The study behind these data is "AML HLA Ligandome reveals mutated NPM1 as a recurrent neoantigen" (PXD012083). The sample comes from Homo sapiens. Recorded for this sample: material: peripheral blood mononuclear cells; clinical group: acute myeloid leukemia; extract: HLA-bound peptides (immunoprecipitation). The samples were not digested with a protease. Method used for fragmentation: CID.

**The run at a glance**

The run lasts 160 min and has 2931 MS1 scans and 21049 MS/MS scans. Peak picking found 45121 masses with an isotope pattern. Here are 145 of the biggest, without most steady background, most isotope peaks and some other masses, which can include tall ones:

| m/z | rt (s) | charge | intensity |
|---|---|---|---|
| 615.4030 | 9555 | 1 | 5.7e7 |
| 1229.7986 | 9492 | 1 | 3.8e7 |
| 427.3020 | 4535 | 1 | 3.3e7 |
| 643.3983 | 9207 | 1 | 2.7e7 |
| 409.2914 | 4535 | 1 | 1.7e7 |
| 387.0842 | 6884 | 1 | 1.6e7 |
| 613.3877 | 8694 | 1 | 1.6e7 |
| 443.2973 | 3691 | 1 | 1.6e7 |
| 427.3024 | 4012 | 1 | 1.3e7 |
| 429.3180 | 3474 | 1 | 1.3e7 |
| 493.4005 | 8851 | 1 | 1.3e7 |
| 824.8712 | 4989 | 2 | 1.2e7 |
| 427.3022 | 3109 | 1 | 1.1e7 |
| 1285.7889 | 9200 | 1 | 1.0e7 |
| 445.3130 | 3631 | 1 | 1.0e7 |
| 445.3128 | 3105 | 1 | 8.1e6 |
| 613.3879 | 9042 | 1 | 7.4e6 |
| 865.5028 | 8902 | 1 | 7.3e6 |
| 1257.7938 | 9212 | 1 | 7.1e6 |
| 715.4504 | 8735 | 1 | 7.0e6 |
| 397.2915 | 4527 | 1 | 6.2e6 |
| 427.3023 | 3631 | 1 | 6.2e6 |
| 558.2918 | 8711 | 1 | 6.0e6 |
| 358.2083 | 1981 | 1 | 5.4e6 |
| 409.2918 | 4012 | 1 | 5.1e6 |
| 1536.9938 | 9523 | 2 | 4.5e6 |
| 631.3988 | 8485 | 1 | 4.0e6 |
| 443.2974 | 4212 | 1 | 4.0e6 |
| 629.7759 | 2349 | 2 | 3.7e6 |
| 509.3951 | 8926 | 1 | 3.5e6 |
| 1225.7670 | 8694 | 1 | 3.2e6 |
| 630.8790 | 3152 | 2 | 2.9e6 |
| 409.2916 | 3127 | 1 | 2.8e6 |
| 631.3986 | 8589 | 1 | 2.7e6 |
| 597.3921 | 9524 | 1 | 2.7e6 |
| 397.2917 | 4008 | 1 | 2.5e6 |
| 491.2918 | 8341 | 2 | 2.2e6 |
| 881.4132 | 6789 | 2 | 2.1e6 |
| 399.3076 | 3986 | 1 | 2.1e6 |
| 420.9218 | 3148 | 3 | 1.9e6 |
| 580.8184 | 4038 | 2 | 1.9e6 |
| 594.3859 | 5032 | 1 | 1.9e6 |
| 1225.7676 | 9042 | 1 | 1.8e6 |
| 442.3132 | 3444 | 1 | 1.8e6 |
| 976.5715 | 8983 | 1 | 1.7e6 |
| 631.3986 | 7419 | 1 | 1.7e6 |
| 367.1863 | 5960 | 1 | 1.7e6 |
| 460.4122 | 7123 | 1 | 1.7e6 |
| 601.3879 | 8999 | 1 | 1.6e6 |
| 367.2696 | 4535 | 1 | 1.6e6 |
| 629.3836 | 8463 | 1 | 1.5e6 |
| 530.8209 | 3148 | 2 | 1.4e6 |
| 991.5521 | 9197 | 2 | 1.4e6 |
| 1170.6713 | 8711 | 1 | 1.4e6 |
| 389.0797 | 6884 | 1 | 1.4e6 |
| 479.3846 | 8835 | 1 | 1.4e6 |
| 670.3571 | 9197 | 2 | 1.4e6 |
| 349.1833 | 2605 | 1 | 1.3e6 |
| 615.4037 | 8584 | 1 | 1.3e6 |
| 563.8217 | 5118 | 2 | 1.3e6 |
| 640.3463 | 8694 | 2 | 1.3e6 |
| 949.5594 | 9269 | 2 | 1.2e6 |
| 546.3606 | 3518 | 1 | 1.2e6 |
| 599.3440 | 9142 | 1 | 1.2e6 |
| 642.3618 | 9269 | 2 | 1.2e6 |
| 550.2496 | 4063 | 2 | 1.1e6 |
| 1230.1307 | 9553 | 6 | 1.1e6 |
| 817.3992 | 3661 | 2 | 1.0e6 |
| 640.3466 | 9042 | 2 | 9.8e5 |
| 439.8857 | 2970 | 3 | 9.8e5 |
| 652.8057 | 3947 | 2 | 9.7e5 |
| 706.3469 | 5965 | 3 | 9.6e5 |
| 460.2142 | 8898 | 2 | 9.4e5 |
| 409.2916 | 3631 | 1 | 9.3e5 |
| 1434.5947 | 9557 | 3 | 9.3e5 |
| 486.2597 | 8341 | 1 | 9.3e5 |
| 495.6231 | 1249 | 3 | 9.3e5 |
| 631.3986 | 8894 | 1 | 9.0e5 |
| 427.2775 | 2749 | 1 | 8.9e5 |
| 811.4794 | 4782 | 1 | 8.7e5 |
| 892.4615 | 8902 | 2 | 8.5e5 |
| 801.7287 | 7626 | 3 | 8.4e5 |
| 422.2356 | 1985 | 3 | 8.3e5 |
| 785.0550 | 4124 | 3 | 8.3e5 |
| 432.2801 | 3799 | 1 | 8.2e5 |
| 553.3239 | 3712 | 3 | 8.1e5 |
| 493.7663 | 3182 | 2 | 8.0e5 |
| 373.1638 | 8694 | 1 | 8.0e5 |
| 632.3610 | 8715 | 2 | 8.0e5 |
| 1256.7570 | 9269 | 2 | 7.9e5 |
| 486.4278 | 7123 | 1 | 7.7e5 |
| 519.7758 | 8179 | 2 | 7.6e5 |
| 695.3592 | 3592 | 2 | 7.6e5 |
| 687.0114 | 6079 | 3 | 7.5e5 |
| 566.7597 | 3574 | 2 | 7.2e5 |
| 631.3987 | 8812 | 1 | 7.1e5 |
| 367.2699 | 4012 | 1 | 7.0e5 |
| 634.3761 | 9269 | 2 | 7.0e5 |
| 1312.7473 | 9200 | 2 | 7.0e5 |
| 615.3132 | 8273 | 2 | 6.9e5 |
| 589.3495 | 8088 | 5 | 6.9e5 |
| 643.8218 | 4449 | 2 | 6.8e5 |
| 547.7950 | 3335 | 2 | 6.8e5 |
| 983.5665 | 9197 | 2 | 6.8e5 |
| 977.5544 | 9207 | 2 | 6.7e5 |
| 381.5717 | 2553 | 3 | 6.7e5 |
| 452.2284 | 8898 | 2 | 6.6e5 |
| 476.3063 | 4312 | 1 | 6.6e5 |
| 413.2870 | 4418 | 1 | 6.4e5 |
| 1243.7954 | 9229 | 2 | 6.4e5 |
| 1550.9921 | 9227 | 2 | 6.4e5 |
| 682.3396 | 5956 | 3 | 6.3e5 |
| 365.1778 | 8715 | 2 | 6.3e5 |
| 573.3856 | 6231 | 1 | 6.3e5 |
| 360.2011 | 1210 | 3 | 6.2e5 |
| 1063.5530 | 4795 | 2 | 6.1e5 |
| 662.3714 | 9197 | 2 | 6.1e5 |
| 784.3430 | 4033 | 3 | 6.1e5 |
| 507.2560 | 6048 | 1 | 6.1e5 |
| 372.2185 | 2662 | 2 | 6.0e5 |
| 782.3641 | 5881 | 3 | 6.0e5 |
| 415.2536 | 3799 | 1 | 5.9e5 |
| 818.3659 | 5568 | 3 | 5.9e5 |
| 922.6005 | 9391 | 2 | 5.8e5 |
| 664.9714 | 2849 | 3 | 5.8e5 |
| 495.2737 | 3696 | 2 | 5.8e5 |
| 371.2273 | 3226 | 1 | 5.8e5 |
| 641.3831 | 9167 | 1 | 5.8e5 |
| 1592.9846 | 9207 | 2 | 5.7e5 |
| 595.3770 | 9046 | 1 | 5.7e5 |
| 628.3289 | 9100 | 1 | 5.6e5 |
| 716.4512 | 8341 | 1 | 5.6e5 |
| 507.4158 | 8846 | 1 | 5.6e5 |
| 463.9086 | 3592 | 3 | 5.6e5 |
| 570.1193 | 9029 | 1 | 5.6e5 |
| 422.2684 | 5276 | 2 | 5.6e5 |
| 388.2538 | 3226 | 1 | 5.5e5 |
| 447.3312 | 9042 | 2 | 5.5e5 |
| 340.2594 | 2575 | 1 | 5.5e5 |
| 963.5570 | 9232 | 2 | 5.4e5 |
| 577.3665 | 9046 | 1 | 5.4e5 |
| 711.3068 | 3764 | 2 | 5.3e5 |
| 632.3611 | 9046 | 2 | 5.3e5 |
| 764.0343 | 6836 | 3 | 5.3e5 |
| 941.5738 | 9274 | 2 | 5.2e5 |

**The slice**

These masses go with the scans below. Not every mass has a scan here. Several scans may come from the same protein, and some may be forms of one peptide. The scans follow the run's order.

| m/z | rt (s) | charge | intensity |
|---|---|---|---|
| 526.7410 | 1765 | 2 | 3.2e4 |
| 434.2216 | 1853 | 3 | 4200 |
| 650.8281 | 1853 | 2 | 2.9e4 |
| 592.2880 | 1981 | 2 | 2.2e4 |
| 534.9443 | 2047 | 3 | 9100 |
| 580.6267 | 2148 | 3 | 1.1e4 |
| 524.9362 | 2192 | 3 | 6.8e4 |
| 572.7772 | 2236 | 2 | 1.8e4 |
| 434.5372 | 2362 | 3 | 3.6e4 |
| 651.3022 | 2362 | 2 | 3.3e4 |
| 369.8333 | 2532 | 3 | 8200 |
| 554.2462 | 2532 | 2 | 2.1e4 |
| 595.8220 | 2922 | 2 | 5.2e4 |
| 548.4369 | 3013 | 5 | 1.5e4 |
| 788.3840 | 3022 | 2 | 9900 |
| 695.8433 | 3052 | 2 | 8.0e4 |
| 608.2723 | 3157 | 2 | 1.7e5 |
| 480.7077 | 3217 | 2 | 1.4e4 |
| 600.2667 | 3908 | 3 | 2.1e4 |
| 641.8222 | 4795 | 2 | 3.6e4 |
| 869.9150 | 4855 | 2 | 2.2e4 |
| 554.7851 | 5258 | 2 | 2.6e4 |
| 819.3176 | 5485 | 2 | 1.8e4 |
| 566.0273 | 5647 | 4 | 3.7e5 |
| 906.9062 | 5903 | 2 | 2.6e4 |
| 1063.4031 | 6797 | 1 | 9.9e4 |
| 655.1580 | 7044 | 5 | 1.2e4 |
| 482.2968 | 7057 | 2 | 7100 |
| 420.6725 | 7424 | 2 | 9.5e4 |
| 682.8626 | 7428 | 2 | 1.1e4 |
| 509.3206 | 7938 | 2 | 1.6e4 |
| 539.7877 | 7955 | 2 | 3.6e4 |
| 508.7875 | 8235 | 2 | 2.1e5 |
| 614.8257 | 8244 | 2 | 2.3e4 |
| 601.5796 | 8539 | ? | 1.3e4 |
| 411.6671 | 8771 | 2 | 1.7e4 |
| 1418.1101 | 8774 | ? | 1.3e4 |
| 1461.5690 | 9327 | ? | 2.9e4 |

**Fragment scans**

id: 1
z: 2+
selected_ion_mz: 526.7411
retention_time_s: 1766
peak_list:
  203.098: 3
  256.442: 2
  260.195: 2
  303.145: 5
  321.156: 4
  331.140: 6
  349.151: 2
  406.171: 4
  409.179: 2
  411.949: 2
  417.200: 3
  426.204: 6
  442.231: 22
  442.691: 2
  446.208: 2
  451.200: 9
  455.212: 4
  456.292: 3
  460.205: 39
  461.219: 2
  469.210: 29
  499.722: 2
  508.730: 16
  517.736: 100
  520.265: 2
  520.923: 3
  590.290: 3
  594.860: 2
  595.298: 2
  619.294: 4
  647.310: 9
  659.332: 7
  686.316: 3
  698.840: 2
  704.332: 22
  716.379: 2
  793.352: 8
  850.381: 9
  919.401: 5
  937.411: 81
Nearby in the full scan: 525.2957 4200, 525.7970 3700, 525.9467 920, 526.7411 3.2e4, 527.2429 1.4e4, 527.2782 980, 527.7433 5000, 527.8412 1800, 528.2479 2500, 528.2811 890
Fragment annotation:
prec-H2O++	517.736
b11+	937.411
b11-H2O++	460.205
b11++	469.210
y8+	704.332
b10+	850.381
y7+	647.310
b9+	793.352
y9++	426.204
b4-H2O+	331.140
b11-H2O+	919.401
a4+	321.156
b7+	619.294
b5+	406.171
y8-H2O+	686.316
y9-H2O++	417.200
y6+	590.290
b4+	349.151
Putative IDs: {"GGSFGGRSSGSP": "99%"}

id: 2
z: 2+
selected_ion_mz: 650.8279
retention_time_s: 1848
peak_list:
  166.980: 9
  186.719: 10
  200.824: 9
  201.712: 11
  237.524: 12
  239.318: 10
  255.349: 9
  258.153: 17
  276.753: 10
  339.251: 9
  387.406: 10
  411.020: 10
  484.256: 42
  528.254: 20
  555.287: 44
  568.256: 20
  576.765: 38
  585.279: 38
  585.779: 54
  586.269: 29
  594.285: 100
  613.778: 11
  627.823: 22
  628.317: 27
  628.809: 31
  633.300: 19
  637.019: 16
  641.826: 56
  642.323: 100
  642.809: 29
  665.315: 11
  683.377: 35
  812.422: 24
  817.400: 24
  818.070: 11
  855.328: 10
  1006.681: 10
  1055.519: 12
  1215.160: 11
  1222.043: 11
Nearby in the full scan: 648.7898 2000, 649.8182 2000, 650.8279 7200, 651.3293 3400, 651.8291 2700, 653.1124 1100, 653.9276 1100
Fragment annotation:
prec-NH3++	642.323
prec-H2O++	641.826
b10++ isotope	585.779
b5+	555.287
b4+	484.256
b10-NH3++	576.765
b10++	585.279
b6+	683.377
y7+	817.400
b7+	812.422
b9++	528.254
b2+	258.153
b9+	1055.519
Putative IDs: {"RTPEAKENENI": "99%"}

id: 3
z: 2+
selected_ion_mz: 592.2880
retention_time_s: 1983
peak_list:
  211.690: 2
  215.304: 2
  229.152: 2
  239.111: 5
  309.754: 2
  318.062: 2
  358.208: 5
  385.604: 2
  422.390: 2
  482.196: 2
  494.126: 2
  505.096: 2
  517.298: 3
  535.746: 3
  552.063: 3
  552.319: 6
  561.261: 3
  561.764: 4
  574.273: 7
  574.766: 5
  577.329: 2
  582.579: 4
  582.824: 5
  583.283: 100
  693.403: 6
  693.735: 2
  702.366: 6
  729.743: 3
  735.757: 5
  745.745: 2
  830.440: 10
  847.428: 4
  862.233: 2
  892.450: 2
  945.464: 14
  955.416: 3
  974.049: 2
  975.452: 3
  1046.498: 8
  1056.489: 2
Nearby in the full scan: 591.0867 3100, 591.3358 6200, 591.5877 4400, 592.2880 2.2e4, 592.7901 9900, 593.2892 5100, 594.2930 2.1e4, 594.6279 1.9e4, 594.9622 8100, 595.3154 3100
Fragment annotation:
prec-H2O++	583.283
y9+	945.464
y8+	830.440
y10+	1046.498
y6+	702.366
b2+	239.111
b9+	955.416
y2+	229.152
b5+	482.196
Putative IDs: {"HTDGASERTPL": "99%"}

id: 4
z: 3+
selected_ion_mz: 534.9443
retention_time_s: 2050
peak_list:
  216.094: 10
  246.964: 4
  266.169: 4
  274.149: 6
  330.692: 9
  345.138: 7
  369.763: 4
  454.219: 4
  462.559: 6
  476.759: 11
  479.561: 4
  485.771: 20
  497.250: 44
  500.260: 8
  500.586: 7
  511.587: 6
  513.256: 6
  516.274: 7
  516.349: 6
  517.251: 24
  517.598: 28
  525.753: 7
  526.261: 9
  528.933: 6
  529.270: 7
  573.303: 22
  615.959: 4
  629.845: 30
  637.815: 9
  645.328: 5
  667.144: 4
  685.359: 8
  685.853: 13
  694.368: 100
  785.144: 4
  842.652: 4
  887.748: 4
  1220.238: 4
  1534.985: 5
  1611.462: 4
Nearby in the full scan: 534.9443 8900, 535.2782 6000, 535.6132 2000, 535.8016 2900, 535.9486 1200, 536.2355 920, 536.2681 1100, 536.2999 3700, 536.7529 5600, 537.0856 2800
Fragment annotation:
y11++	694.368
y10++	629.845
y9++	573.303
y11-NH3++	685.853
b2+	216.094
y5++	330.692
y11-H2O++	685.359
y8++	516.274
prec-NH3+++	529.270
b3+	345.138
prec-H2O+++	528.933
y4++	266.169
Putative IDs: {"SQEINKNEERRSI": "99%"}

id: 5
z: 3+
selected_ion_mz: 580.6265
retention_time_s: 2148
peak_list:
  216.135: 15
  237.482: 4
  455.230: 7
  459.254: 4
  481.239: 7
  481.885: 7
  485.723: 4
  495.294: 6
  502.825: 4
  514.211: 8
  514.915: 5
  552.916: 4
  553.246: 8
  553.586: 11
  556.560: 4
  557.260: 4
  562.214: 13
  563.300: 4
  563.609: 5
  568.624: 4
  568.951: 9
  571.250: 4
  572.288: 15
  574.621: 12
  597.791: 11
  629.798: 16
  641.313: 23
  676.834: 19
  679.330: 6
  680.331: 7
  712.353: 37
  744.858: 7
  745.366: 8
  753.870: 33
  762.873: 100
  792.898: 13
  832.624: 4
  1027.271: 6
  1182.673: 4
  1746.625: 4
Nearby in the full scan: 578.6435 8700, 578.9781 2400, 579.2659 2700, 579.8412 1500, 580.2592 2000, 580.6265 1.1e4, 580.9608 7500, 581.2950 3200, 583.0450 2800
Fragment annotation:
y15++	762.873
y14++	712.353
y15-H2O++	753.870
y12++	641.313
y13++	676.834
b2+	216.135
b16++	792.898
prec-H2O+++	574.621
y11++	597.791
y8++	455.230
y4+	481.239
b5+	459.254
Putative IDs: {"SKTAASGVEANSRPLDH": "99%"}

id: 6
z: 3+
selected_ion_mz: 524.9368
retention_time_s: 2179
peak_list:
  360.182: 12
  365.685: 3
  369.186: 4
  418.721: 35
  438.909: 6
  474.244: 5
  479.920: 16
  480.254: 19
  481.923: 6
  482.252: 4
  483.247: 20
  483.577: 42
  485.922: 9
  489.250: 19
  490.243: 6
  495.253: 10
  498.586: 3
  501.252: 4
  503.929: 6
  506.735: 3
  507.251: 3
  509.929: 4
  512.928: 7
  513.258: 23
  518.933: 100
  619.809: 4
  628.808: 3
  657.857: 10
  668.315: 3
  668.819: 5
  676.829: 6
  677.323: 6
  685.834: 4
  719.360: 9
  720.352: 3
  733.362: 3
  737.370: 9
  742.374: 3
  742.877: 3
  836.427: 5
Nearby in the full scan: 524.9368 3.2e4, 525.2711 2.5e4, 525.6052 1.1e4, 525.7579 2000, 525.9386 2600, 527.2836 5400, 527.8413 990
Fragment annotation:
prec-H2O+++	518.933
y7++	418.721
b6-H2O++	360.182
y11++	657.857
b6-H2O+	719.360
b6+	737.370
b8-H2O++	490.243
y11+++	438.909
b11-NH3++	677.323
b11-H2O++	676.829
y12+++	481.923
y7+	836.427
b11++	685.834
b10-H2O++	619.809
b6++	369.186
b12-H2O++	733.362
b10++	628.808
b12++ isotope	742.877
b12++	742.374
b6-NH3+	720.352
Putative IDs: {"EEGKRHPYKMNLA": "90%"}

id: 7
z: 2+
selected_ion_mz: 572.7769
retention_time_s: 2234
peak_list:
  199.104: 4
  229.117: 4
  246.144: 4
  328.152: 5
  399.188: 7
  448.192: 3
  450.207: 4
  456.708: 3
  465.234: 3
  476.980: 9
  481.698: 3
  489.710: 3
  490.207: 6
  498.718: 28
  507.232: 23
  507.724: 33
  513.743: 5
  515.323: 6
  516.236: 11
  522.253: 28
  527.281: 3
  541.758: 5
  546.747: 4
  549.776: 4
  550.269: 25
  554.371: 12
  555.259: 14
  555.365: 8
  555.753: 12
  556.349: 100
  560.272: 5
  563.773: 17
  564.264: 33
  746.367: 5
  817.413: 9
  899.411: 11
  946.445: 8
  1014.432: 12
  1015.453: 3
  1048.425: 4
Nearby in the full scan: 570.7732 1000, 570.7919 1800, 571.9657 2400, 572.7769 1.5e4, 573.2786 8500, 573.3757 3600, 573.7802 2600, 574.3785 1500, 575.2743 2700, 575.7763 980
Compared with scan 2, this peptide measures about 156.10 Da lighter. Recurring here: scan 2's y7+. Shifted by that mass, divided by the ion's charge: that scan's b4+ to 328.152 (b3+ here), b5+ to 399.188 (b4+ here), b6+ to 527.281 (b5+ here), b9+ to 899.411 (b8+ here), b9++ to 450.207 (b8++ here).
Fragment annotation:
prec-NH3++	564.264
b9-NH3++	498.718
y9++	522.253
b9++	507.232
prec-H2O++	563.773
b8+	899.411
y7+	817.413
y8+	946.445
b4+	399.188
y6+	746.367
b3+	328.152
y9-NH3++	513.743
y2+	246.144
b2+	199.104
y2-NH3+	229.117
b8++	450.207
b5+	527.281
Putative IDs: {"TPEAKENENI": "99%"}

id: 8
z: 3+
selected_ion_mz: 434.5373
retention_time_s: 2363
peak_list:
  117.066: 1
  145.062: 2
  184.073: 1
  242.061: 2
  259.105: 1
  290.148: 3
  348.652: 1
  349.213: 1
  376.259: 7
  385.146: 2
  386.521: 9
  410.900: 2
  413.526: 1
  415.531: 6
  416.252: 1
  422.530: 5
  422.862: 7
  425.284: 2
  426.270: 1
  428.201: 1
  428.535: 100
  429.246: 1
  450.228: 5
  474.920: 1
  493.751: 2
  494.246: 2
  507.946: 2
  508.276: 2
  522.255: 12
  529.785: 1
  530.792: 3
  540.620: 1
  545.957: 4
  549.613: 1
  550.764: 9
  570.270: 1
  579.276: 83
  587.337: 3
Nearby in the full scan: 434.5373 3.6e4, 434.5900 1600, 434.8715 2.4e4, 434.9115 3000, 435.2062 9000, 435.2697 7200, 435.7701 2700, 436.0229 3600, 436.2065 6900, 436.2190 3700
Fragment annotation:
prec-H2O+++	428.535
y12++	579.276
y10++	522.255
y11++	550.764
y12+++	386.521
y13+++	415.531
y8++	450.228
y9++	493.751
b2+	145.062
b6-H2O+	385.146
b3-H2O+	184.073
b4+	259.105
a2+	117.066
y12-H2O++	570.270
Putative IDs: {"GSGGGSGGYGSRRF": "90%"}

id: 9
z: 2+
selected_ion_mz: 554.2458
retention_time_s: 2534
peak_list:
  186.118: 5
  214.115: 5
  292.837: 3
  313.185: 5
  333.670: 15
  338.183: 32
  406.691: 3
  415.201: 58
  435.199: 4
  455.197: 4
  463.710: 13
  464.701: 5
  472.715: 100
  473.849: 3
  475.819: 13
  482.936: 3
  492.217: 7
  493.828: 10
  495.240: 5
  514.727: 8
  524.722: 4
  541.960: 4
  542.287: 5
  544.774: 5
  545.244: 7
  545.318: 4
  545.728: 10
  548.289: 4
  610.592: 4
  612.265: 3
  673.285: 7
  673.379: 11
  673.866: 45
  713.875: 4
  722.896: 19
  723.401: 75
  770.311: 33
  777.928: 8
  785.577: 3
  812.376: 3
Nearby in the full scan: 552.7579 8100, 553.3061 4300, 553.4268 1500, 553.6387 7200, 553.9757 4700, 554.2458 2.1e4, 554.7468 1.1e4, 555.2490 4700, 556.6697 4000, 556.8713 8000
Fragment annotation:
y7++	472.715
y6++	415.201
b6+	770.311
y2+	338.183
b7++	463.710
prec-NH3++	545.728
prec-H2O++	545.244
b4+	492.217
b7-NH3++	455.197
b3+	435.199
y6-NH3+	812.376
y6-NH3++	406.691
Putative IDs: {"YDRGYDRY": "99%"}

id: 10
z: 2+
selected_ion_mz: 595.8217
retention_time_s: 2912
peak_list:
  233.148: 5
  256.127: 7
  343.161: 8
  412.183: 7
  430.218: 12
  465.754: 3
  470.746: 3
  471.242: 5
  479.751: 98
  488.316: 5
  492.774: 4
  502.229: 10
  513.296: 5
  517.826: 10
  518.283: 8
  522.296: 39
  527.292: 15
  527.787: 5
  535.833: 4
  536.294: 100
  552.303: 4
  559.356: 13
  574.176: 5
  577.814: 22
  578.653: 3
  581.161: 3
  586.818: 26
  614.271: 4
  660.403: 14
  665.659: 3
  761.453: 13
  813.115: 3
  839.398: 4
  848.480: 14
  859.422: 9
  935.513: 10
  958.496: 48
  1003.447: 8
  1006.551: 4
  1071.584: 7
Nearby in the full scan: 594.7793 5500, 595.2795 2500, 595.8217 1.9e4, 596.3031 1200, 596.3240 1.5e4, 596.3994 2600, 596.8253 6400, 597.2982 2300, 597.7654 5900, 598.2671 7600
Fragment annotation:
b11++	536.294
b10++	479.751
b10+	958.496
prec-H2O++	586.818
b11-H2O++	527.292
y6+	660.403
y8+	848.480
y7+	761.453
y5+	559.356
b9++	430.218
y9+	935.513
b9+	859.422
b4+	343.161
b5-H2O+	412.183
b11+	1071.584
b3+	256.127
y4+	488.316
b11-NH3++	527.787
y2+	233.148
b10-NH3++	471.242
y10+	1006.551
y11++	552.303
b7-H2O+	614.271
b10-H2O++	470.746
Putative IDs: {"SPASSTTARVIT": "99%"}

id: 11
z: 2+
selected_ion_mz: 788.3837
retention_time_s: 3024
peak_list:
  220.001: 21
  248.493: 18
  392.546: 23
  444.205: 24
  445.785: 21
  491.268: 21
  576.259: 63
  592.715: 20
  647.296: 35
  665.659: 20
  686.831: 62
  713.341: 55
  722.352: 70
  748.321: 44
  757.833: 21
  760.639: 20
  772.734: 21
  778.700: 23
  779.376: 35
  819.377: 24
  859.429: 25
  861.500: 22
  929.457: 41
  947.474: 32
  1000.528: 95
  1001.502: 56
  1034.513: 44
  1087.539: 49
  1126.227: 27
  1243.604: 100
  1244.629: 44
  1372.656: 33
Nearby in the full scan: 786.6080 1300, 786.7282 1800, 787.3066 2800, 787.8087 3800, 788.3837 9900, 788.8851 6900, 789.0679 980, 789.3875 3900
Fragment annotation:
b13+	1243.604
b15++	722.352
y6+	576.259
b14++	686.831
b15-H2O++	713.341
b11+	1087.539
y11+	1034.513
b9+	929.457
prec-H2O++	779.376
y7+	647.296
b14+	1372.656
y10+	947.474
y9+	819.377
Putative IDs: {"NNALESKTAASGVEAN": "99%"}

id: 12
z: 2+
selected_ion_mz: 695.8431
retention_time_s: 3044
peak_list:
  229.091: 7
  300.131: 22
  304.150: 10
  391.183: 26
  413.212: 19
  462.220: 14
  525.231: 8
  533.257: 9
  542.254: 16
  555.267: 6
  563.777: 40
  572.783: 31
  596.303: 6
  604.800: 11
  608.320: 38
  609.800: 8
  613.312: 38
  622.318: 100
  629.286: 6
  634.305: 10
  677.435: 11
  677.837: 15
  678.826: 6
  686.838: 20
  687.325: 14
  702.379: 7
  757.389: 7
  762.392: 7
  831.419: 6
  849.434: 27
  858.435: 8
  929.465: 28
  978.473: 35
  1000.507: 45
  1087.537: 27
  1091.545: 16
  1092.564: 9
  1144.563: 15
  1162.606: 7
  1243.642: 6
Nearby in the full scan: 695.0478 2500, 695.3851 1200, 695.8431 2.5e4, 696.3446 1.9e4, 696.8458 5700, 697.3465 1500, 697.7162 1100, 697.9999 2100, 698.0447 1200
Compared with scan 11, this peptide measures about 185.08 Da lighter. The peaks in common include scan 11's b9+ and b11+. Moved by the same mass: that scan's y6+ to 391.183 (y4+ here), y7+ to 462.220 (y5+ here), y9+ to 634.305 (y7+ here), y10+ to 762.392 (y8+ here), y11+ to 849.434 (y9+ here).
Fragment annotation:
b13++	622.318
b10+	1000.507
b12-H2O++	563.777
b13-H2O++	613.312
y10+	978.473
b12++	572.783
b9+	929.465
y9+	849.434
b11+	1087.537
y4+	391.183
b3+	300.131
prec-H2O++	686.838
b4+	413.212
b5+	542.254
y11+	1091.545
b12+	1144.563
y5+	462.220
prec-NH3++	687.325
y7+	634.305
y3+	304.150
y6+	533.257
b8+	858.435
b5-NH3+	525.231
y8+	762.392
b2+	229.091
b7+	757.389
y12+	1162.606
b13+	1243.642
b6+	629.286
y9-H2O+	831.419
Putative IDs: {"NNALESKTAASGVE": "99%"}

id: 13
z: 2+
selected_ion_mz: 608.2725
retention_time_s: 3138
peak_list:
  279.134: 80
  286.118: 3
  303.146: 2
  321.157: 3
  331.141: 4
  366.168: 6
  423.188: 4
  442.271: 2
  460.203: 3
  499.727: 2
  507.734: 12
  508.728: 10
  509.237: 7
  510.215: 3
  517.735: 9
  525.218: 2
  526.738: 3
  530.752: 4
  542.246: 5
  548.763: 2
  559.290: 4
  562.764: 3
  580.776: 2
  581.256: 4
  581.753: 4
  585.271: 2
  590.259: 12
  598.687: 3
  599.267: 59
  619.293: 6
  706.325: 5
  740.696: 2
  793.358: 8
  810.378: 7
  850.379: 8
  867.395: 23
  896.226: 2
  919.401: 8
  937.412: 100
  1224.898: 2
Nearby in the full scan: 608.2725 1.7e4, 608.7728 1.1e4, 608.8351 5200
Against scan 1, the neutral mass is about 163.06 Da heavier. Shared peaks include that scan's b7+, b9+, b10+ and b11+. Shifted by that mass, divided by the ion's charge: that scan's y7+ to 810.378 (y8+ here), y8+ to 867.395 (y9+ here), y9++ to 507.734 (y10++ here).
Fragment annotation:
b11+	937.412
y2+	279.134
prec-H2O++	599.267
y9+	867.395
y10++	507.734
b12-H2O++	508.728
b12++	517.735
b10+	850.379
b11-H2O+	919.401
b9+	793.358
y8+	810.378
y3+	366.168
b7+	619.293
b8+	706.325
y11-H2O++	542.246
b4-H2O+	331.141
y4+	423.188
b11-H2O++	460.203
y5+	510.215
Putative IDs: {"GGSFGGRSSGSPY": "99%"}

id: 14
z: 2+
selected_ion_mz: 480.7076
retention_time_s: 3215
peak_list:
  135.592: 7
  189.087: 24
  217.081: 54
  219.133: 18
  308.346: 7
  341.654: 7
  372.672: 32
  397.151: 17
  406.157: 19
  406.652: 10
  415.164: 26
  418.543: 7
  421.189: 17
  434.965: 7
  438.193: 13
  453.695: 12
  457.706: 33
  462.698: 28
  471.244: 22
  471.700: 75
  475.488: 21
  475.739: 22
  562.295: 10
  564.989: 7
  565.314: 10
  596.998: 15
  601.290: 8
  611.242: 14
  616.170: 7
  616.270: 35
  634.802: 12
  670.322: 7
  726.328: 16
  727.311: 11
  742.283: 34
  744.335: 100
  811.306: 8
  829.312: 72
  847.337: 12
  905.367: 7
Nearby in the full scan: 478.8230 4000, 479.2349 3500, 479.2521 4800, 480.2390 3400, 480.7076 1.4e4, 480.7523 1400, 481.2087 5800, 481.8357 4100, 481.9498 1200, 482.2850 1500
Fragment annotation:
y6+	744.335
prec-H2O++	471.700
b7+	829.312
b2+	217.081
y5+	616.270
b6+	742.283
y6++	372.672
b7++	415.164
a2+	189.087
b7-H2O++	406.157
y2+	219.133
y6-H2O+	726.328
b5+	611.242
y6-NH3+	727.311
b7-NH3++	406.652
b7-H2O+	811.306
Putative IDs: {"SEQEHMSI": "90%"}

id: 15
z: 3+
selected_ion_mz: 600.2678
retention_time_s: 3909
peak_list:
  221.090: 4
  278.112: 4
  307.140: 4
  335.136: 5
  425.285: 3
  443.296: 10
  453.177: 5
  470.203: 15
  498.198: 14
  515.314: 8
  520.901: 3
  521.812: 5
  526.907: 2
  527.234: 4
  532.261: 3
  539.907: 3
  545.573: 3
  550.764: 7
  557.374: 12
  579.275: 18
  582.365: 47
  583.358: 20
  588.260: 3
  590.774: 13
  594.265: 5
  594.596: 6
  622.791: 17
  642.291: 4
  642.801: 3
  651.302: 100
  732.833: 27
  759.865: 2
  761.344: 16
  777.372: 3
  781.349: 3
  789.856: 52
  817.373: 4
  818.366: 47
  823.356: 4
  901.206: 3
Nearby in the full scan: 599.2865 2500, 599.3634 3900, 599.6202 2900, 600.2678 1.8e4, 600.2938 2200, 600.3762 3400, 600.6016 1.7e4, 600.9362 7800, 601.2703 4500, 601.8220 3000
Fragment annotation:
y14++	651.302
y17++	789.856
y18++	818.366
y15++	732.833
y12++	579.275
y13++	622.791
y16++	761.344
a5+	470.203
b5+	498.198
y11++	550.764
prec-NH3+++	594.596
b4+	335.136
prec-H2O+++	594.265
a4+	307.140
y14-H2O++	642.291
b2+	221.090
b3+	278.112
y17-NH3++	781.349
y17+++	526.907
Putative IDs: {"YGGGYGSGGGSGGYGSRRF": "99%"}

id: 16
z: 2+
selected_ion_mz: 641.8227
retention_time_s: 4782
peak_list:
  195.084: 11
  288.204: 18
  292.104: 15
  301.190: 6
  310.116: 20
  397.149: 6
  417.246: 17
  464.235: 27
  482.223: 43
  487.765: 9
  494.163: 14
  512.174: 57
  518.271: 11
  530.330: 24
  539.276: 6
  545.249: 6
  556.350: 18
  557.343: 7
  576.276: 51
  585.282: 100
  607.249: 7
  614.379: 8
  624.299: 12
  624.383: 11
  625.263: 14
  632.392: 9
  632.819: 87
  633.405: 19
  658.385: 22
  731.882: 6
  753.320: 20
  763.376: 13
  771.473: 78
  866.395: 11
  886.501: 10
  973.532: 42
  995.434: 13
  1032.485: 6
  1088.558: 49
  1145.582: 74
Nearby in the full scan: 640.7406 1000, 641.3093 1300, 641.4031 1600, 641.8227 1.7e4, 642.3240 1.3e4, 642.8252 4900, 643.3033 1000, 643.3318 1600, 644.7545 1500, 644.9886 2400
Fragment annotation:
prec-H2O++	632.819
y6+	771.473
y10+	1145.582
b5+	512.174
b10++	576.276
y9+	1088.558
y8+	973.532
y4+	530.330
y5+	658.385
b3+	310.116
b7+	753.320
y2+	288.204
y3+	417.246
b3-H2O+	292.104
b6+	625.263
b5-H2O+	494.163
b9+	995.434
b8+	866.395
y7+	886.501
b6-H2O+	607.249
b4+	397.149
Putative IDs: {"HGDSDLQLERI": "99%"}

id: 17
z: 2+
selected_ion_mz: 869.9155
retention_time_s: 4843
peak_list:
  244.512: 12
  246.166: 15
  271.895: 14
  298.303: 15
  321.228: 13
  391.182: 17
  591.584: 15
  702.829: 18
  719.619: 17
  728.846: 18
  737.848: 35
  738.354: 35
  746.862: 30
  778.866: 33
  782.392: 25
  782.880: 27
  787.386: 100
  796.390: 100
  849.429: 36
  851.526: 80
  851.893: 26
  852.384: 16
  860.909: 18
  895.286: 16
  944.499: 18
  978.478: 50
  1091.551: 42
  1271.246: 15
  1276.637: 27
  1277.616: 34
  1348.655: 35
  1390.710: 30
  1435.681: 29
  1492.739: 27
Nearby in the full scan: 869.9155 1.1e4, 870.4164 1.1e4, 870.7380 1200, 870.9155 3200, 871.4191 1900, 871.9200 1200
Against scan 12, the neutral mass is about 348.14 Da heavier. The peaks in common include scan 12's y4+, y9+, y10+ and y11+. Moved by the same mass, divided by the ion's charge: that scan's b9+ to 1277.616 (b12+ here), b10+ to 1348.655 (b13+ here), b11+ to 1435.681 (b14+ here), b12++ to 746.862 (b15++ here), b13++ to 796.390 (b16++ here).
Fragment annotation:
b16-H2O++	787.386
b16++	796.390
y10+	978.478
y11+	1091.551
y9+	849.429
b13+	1348.655
b15-H2O++	737.848
b15-NH3++	738.354
b12+	1277.616
b15++	746.862
b14+	1435.681
y13+	1276.637
prec-H2O++	860.909
y4+	391.182
Putative IDs: {"SNFNNALESKTAASGVE": "99%"}

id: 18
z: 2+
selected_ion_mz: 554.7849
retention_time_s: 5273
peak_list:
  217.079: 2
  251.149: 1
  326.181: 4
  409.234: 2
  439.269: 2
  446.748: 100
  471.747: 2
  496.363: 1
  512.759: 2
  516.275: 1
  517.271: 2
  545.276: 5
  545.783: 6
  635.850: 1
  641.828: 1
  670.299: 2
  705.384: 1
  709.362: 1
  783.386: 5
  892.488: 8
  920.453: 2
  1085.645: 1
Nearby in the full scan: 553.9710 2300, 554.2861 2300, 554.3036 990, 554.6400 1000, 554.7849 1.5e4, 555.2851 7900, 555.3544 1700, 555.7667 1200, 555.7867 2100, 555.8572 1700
Fragment annotation:
y8++	446.748
y8+	892.488
prec-H2O++	545.783
b7+	783.386
y3+	326.181
b9++	517.271
b2+	217.079
b6+	670.299
b8+	920.453
y4+	439.269
int(LH)	251.149
Putative IDs: {"SEPQEVLHIG": "98%"}

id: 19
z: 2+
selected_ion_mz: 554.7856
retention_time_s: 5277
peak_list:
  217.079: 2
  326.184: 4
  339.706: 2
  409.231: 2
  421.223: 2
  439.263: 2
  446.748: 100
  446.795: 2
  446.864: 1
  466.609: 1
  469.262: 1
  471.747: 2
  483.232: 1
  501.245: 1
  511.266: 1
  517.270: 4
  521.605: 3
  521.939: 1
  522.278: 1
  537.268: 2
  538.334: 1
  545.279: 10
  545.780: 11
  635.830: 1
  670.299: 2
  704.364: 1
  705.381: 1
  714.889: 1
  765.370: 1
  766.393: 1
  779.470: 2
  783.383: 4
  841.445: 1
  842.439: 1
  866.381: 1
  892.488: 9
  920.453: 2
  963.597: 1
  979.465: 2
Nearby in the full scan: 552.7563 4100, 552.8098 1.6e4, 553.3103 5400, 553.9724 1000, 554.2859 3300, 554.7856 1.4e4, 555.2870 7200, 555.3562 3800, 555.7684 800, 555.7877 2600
Same precursor as scan 18 and at about the same time. Recurring here: that scan's b6+, b7+, b8+, b9++, y3+, y4+, y8+ and y8++.
Fragment annotation:
y8++	446.748
prec-H2O++	545.780
y8+	892.488
y3+	326.184
b7+	783.383
b9++	517.270
b6+	670.299
y4+	439.263
b2+	217.079
b8+	920.453
y9++	511.266
b7-H2O+	765.370
y5+	538.334
Putative IDs: {"SEPQEVLHIG": "99%"}

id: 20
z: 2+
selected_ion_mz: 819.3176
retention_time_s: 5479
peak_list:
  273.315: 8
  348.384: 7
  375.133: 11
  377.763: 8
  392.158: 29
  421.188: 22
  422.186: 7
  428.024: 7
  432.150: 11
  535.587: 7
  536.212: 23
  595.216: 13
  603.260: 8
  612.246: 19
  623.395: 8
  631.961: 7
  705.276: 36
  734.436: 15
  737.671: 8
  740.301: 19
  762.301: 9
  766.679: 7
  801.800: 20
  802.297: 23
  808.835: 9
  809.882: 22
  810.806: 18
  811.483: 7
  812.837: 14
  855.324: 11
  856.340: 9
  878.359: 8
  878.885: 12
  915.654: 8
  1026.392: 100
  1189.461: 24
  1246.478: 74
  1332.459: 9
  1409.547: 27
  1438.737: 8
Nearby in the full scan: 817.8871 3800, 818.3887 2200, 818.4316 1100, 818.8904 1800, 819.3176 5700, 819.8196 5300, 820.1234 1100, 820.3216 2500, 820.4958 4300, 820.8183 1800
Fragment annotation:
y9+	1026.392
y11+	1246.478
y12++	705.276
b3+	392.158
y12+	1409.547
y10+	1189.461
y4+	536.212
y3+	421.188
b5+	612.246
y6+	740.301
prec-NH3++	810.806
b5-NH3+	595.216
y7+	855.324
b4-NH3+	432.150
b3-NH3+	375.133
y13++	762.301
b12+	1332.459
Putative IDs: {"NNYGYGNDGFDDRM": "99%"}

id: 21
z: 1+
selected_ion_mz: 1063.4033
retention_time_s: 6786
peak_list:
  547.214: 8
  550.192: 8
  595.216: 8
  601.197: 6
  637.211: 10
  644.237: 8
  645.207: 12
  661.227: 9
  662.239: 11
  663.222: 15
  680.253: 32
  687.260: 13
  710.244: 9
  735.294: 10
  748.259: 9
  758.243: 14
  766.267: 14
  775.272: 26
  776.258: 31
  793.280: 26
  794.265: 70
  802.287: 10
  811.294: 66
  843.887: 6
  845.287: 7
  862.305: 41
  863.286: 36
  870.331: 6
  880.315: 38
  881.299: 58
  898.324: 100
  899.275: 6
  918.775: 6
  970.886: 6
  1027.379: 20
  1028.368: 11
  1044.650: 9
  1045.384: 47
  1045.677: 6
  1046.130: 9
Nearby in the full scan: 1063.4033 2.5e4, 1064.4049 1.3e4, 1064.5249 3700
Fragment annotation:
b8+	898.324
b7-NH3+	794.265
b7+	811.294
b8-NH3+	881.299
prec-H2O+	1045.384
b8-H2O+	880.315
b6+	680.253
b7-H2O+	793.280
b6-NH3+	663.222
y6+	687.260
b6-H2O+	662.239
y7+	802.287
b5-H2O+	547.214
a8+	870.331
Putative IDs: {"NFDSTDMSF": "95%"}

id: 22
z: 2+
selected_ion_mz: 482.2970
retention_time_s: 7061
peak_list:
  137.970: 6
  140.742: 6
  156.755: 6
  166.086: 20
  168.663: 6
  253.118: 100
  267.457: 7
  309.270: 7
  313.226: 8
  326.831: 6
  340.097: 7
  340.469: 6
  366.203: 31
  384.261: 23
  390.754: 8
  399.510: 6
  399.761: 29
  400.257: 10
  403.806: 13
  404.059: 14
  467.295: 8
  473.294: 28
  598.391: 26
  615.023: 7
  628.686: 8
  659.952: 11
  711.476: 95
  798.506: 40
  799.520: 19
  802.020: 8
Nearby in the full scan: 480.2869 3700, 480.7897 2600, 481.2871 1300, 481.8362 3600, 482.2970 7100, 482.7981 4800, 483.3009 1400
Fragment annotation:
y2+	253.118
b7+	711.476
b8+	798.506
y3+	366.203
b8++	399.761
prec-H2O++	473.294
b6+	598.391
b4+	384.261
y1+	166.086
b3+	313.226
b5-H2O+	467.295
b8-H2O++	390.754
Putative IDs: {"KIAATIISF": "99%"}

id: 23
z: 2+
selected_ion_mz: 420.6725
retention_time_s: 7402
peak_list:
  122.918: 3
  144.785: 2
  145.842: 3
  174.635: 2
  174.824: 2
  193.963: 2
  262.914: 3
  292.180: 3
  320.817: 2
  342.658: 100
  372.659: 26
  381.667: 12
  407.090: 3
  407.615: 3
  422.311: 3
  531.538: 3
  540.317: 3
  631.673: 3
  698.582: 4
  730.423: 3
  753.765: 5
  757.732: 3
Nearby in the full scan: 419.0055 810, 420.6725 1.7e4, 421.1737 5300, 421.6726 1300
Fragment annotation: no assignments
Putative IDs: no confident match

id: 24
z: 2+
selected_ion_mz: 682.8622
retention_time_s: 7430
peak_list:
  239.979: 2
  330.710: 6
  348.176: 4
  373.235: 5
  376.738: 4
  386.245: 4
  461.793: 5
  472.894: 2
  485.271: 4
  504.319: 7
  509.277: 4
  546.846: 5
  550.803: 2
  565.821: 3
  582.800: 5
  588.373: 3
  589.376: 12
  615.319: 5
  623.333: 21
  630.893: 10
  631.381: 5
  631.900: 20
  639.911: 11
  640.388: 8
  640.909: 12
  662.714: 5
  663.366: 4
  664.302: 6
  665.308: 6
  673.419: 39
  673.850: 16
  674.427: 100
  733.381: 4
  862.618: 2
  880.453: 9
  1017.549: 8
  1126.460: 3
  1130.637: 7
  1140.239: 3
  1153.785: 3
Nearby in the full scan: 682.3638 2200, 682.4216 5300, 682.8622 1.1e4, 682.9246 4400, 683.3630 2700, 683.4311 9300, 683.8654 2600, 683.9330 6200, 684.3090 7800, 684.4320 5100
Fragment annotation:
b12++	623.333
prec-H2O++	673.850
y8+	880.453
b10+	1017.549
b11+	1130.637
y11++	582.800
b6-NH3+	615.319
b5+	485.271
y7+	733.381
b10++	509.277
y3+	348.176
b11++	565.821
Putative IDs: {"SLGNLFARSALDT": "99%"}

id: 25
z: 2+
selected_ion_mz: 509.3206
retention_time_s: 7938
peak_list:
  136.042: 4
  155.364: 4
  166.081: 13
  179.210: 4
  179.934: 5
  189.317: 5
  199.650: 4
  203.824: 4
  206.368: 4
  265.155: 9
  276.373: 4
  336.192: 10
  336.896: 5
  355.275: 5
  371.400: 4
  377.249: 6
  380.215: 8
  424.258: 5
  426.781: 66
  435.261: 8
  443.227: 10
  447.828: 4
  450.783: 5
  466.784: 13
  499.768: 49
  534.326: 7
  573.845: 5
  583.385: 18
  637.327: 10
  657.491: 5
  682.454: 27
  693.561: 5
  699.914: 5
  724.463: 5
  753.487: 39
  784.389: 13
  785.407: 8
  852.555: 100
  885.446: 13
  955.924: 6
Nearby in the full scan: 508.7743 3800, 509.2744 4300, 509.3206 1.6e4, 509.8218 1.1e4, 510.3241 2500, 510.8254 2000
Fragment annotation:
b8+	852.555
b8++	426.781
b7+	753.487
b6+	682.454
b5+	583.385
y3+	336.192
y2+	265.155
y4+	435.261
y5+	534.326
b7++	377.249
b3+	355.275
Putative IDs: {"KILEVVAVF": "99%"}

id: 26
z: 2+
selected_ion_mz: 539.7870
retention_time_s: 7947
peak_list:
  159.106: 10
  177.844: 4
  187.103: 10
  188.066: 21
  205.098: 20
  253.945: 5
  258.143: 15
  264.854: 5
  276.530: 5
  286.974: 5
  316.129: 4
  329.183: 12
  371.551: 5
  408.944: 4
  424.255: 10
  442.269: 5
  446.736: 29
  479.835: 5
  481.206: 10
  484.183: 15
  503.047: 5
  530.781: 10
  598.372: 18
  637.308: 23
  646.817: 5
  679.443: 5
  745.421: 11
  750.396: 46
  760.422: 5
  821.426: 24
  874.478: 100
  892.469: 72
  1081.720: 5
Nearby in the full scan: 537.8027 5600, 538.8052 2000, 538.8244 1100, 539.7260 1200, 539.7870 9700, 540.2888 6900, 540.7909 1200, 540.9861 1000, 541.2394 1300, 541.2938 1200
Fragment annotation:
b8+	874.478
y7+	892.469
y5+	750.396
y7++	446.736
y6+	821.426
y4+	637.308
y1+	205.098
b6+	598.372
b3+	258.143
b4+	329.183
b7+	745.421
prec-H2O++	530.781
b5-H2O+	424.255
y3+	481.206
b5+	442.269
y2-H2O+	316.129
Putative IDs: {"SVAALRFEW": "99%"}

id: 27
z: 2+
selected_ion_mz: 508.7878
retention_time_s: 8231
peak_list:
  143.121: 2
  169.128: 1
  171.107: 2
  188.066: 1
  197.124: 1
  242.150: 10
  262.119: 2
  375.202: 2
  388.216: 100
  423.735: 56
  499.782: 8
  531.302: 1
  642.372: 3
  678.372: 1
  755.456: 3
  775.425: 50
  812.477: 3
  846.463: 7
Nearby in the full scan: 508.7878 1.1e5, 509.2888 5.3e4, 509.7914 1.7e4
Fragment annotation:
y6++	388.216
y7++	423.735
y6+	775.425
b3+	242.150
prec-H2O++	499.782
y7+	846.463
b8+	812.477
b7+	755.456
b6+	642.372
y2+	262.119
y3+	375.202
y5+	678.372
y4+	531.302
Putative IDs: {"GLAPFRLGW": "99%"}

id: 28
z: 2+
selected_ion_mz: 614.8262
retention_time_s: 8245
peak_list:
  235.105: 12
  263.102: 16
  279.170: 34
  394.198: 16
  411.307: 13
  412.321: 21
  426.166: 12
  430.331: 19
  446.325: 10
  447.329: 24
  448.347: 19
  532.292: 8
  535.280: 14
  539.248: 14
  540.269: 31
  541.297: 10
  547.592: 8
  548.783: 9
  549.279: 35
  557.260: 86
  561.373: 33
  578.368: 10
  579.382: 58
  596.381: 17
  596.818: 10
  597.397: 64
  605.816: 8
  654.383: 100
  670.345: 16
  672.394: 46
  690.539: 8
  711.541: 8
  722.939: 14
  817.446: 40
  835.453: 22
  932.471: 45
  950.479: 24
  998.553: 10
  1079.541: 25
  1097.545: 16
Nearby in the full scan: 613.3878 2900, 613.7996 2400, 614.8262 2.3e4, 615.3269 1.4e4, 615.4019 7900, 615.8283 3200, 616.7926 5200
Fragment annotation:
b6-H2O+	654.383
y4+	557.260
b6+	672.394
b8-H2O+	932.471
b7-H2O+	817.446
b9++	549.279
y2+	279.170
b9-H2O++	540.269
b9-H2O+	1079.541
b8+	950.479
b7+	835.453
y3+	394.198
int(DF)	263.102
b9+	1097.545
y5+	670.345
y4-H2O+	539.248
int(YDF)	426.166
y8+	998.553
b5-H2O+	541.297
prec-H2O++	605.816
Putative IDs: {"ETSKLIYDFI": "99%"}

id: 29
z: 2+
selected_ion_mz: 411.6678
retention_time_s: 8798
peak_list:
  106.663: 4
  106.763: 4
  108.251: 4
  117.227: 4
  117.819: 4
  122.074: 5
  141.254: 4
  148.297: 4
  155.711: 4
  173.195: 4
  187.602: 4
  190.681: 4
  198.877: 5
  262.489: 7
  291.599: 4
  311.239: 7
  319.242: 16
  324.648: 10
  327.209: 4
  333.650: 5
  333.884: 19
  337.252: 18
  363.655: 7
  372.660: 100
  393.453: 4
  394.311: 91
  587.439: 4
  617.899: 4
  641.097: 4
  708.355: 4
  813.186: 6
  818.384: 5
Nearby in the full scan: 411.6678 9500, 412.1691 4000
Fragment annotation: no assignments
Putative IDs: none found

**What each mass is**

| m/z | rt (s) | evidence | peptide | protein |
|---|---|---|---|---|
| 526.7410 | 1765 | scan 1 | GGSFGGRSSGSP | HNRNPA3 |
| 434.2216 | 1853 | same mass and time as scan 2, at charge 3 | RTPEAKENENI | BIN2 |
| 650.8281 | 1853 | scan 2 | RTPEAKENENI | BIN2 |
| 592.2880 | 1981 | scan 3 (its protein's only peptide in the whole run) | HTDGASERTPL | TCIRG1 (rests on one peptide) |
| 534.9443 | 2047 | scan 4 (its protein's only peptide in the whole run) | SQEINKNEERRSI | LCP2 (rests on one peptide) |
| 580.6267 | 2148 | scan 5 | SKTAASGVEANSRPLDH | PDLIM1 |
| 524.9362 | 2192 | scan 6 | EEGKRHPYKMNLA | PDLIM1 |
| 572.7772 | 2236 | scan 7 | TPEAKENENI | BIN2 |
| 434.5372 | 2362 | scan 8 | GSGGGSGGYGSRRF | HNRNPA3 |
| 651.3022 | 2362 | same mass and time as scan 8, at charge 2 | GSGGGSGGYGSRRF | HNRNPA3 |
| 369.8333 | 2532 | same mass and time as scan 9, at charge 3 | YDRGYDRY | TRA2A |
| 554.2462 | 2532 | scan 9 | YDRGYDRY | TRA2A |
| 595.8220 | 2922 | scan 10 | SPASSTTARVIT | PDLIM1 |
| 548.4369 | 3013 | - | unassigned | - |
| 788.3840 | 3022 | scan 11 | NNALESKTAASGVEAN | PDLIM1 |
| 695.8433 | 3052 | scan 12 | NNALESKTAASGVE | PDLIM1 |
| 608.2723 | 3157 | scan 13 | GGSFGGRSSGSPY | HNRNPA3 |
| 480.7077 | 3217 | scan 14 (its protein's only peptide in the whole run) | SEQEHMSI | PUF60 (rests on one peptide) |
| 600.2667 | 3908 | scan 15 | YGGGYGSGGGSGGYGSRRF | HNRNPA3 |
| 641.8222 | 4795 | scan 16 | HGDSDLQLERI | TUBB4B (or a close relative) |
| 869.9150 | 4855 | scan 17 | SNFNNALESKTAASGVE | PDLIM1 |
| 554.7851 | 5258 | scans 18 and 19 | SEPQEVLHIG | PDLIM1 |
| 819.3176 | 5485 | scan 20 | NNYGYGNDGFDDRM | HNRNPH3 |
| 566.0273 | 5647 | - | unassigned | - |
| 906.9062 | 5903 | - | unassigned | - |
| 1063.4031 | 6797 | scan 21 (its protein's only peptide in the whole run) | NFDSTDMSF | HIDE1 (rests on one peptide) |
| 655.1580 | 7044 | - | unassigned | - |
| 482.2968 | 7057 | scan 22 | KIAATIISF | PDE5A |
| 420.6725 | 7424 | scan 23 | unassigned | - |
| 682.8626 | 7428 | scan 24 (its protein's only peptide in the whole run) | SLGNLFARSALDT | FAM3C (rests on one peptide) |
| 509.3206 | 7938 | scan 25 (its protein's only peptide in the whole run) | KILEVVAVF | DGKD (rests on one peptide) |
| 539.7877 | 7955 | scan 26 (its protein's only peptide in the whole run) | SVAALRFEW | SLX1A (rests on one peptide) |
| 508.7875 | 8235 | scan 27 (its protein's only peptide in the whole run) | GLAPFRLGW | EXOC3L2 (rests on one peptide) |
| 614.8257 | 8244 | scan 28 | ETSKLIYDFI | WAS |
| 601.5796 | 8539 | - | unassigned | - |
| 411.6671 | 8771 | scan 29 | unassigned | - |
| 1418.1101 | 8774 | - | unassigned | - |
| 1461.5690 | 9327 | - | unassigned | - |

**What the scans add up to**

- Scans 1, 8, 13 and 15: 4 peptides of Heterogeneous nuclear ribonucleoprotein A3 (HNRNPA3, P51991). These scans cover residues 348-378 of its 378 residues.
- Scans 2 and 7: 2 peptides of Bridging integrator 2 (BIN2, Q9UBW5). These scans cover residues 477-487 of its 565 residues.
- Scans 5, 6, 10, 11, 12, 17, 18 and 19: 7 peptides of PDZ and LIM domain protein 1 (PDLIM1, O00151). These scans cover residues 95-117, 130-141 and 157-181 of its 329 residues.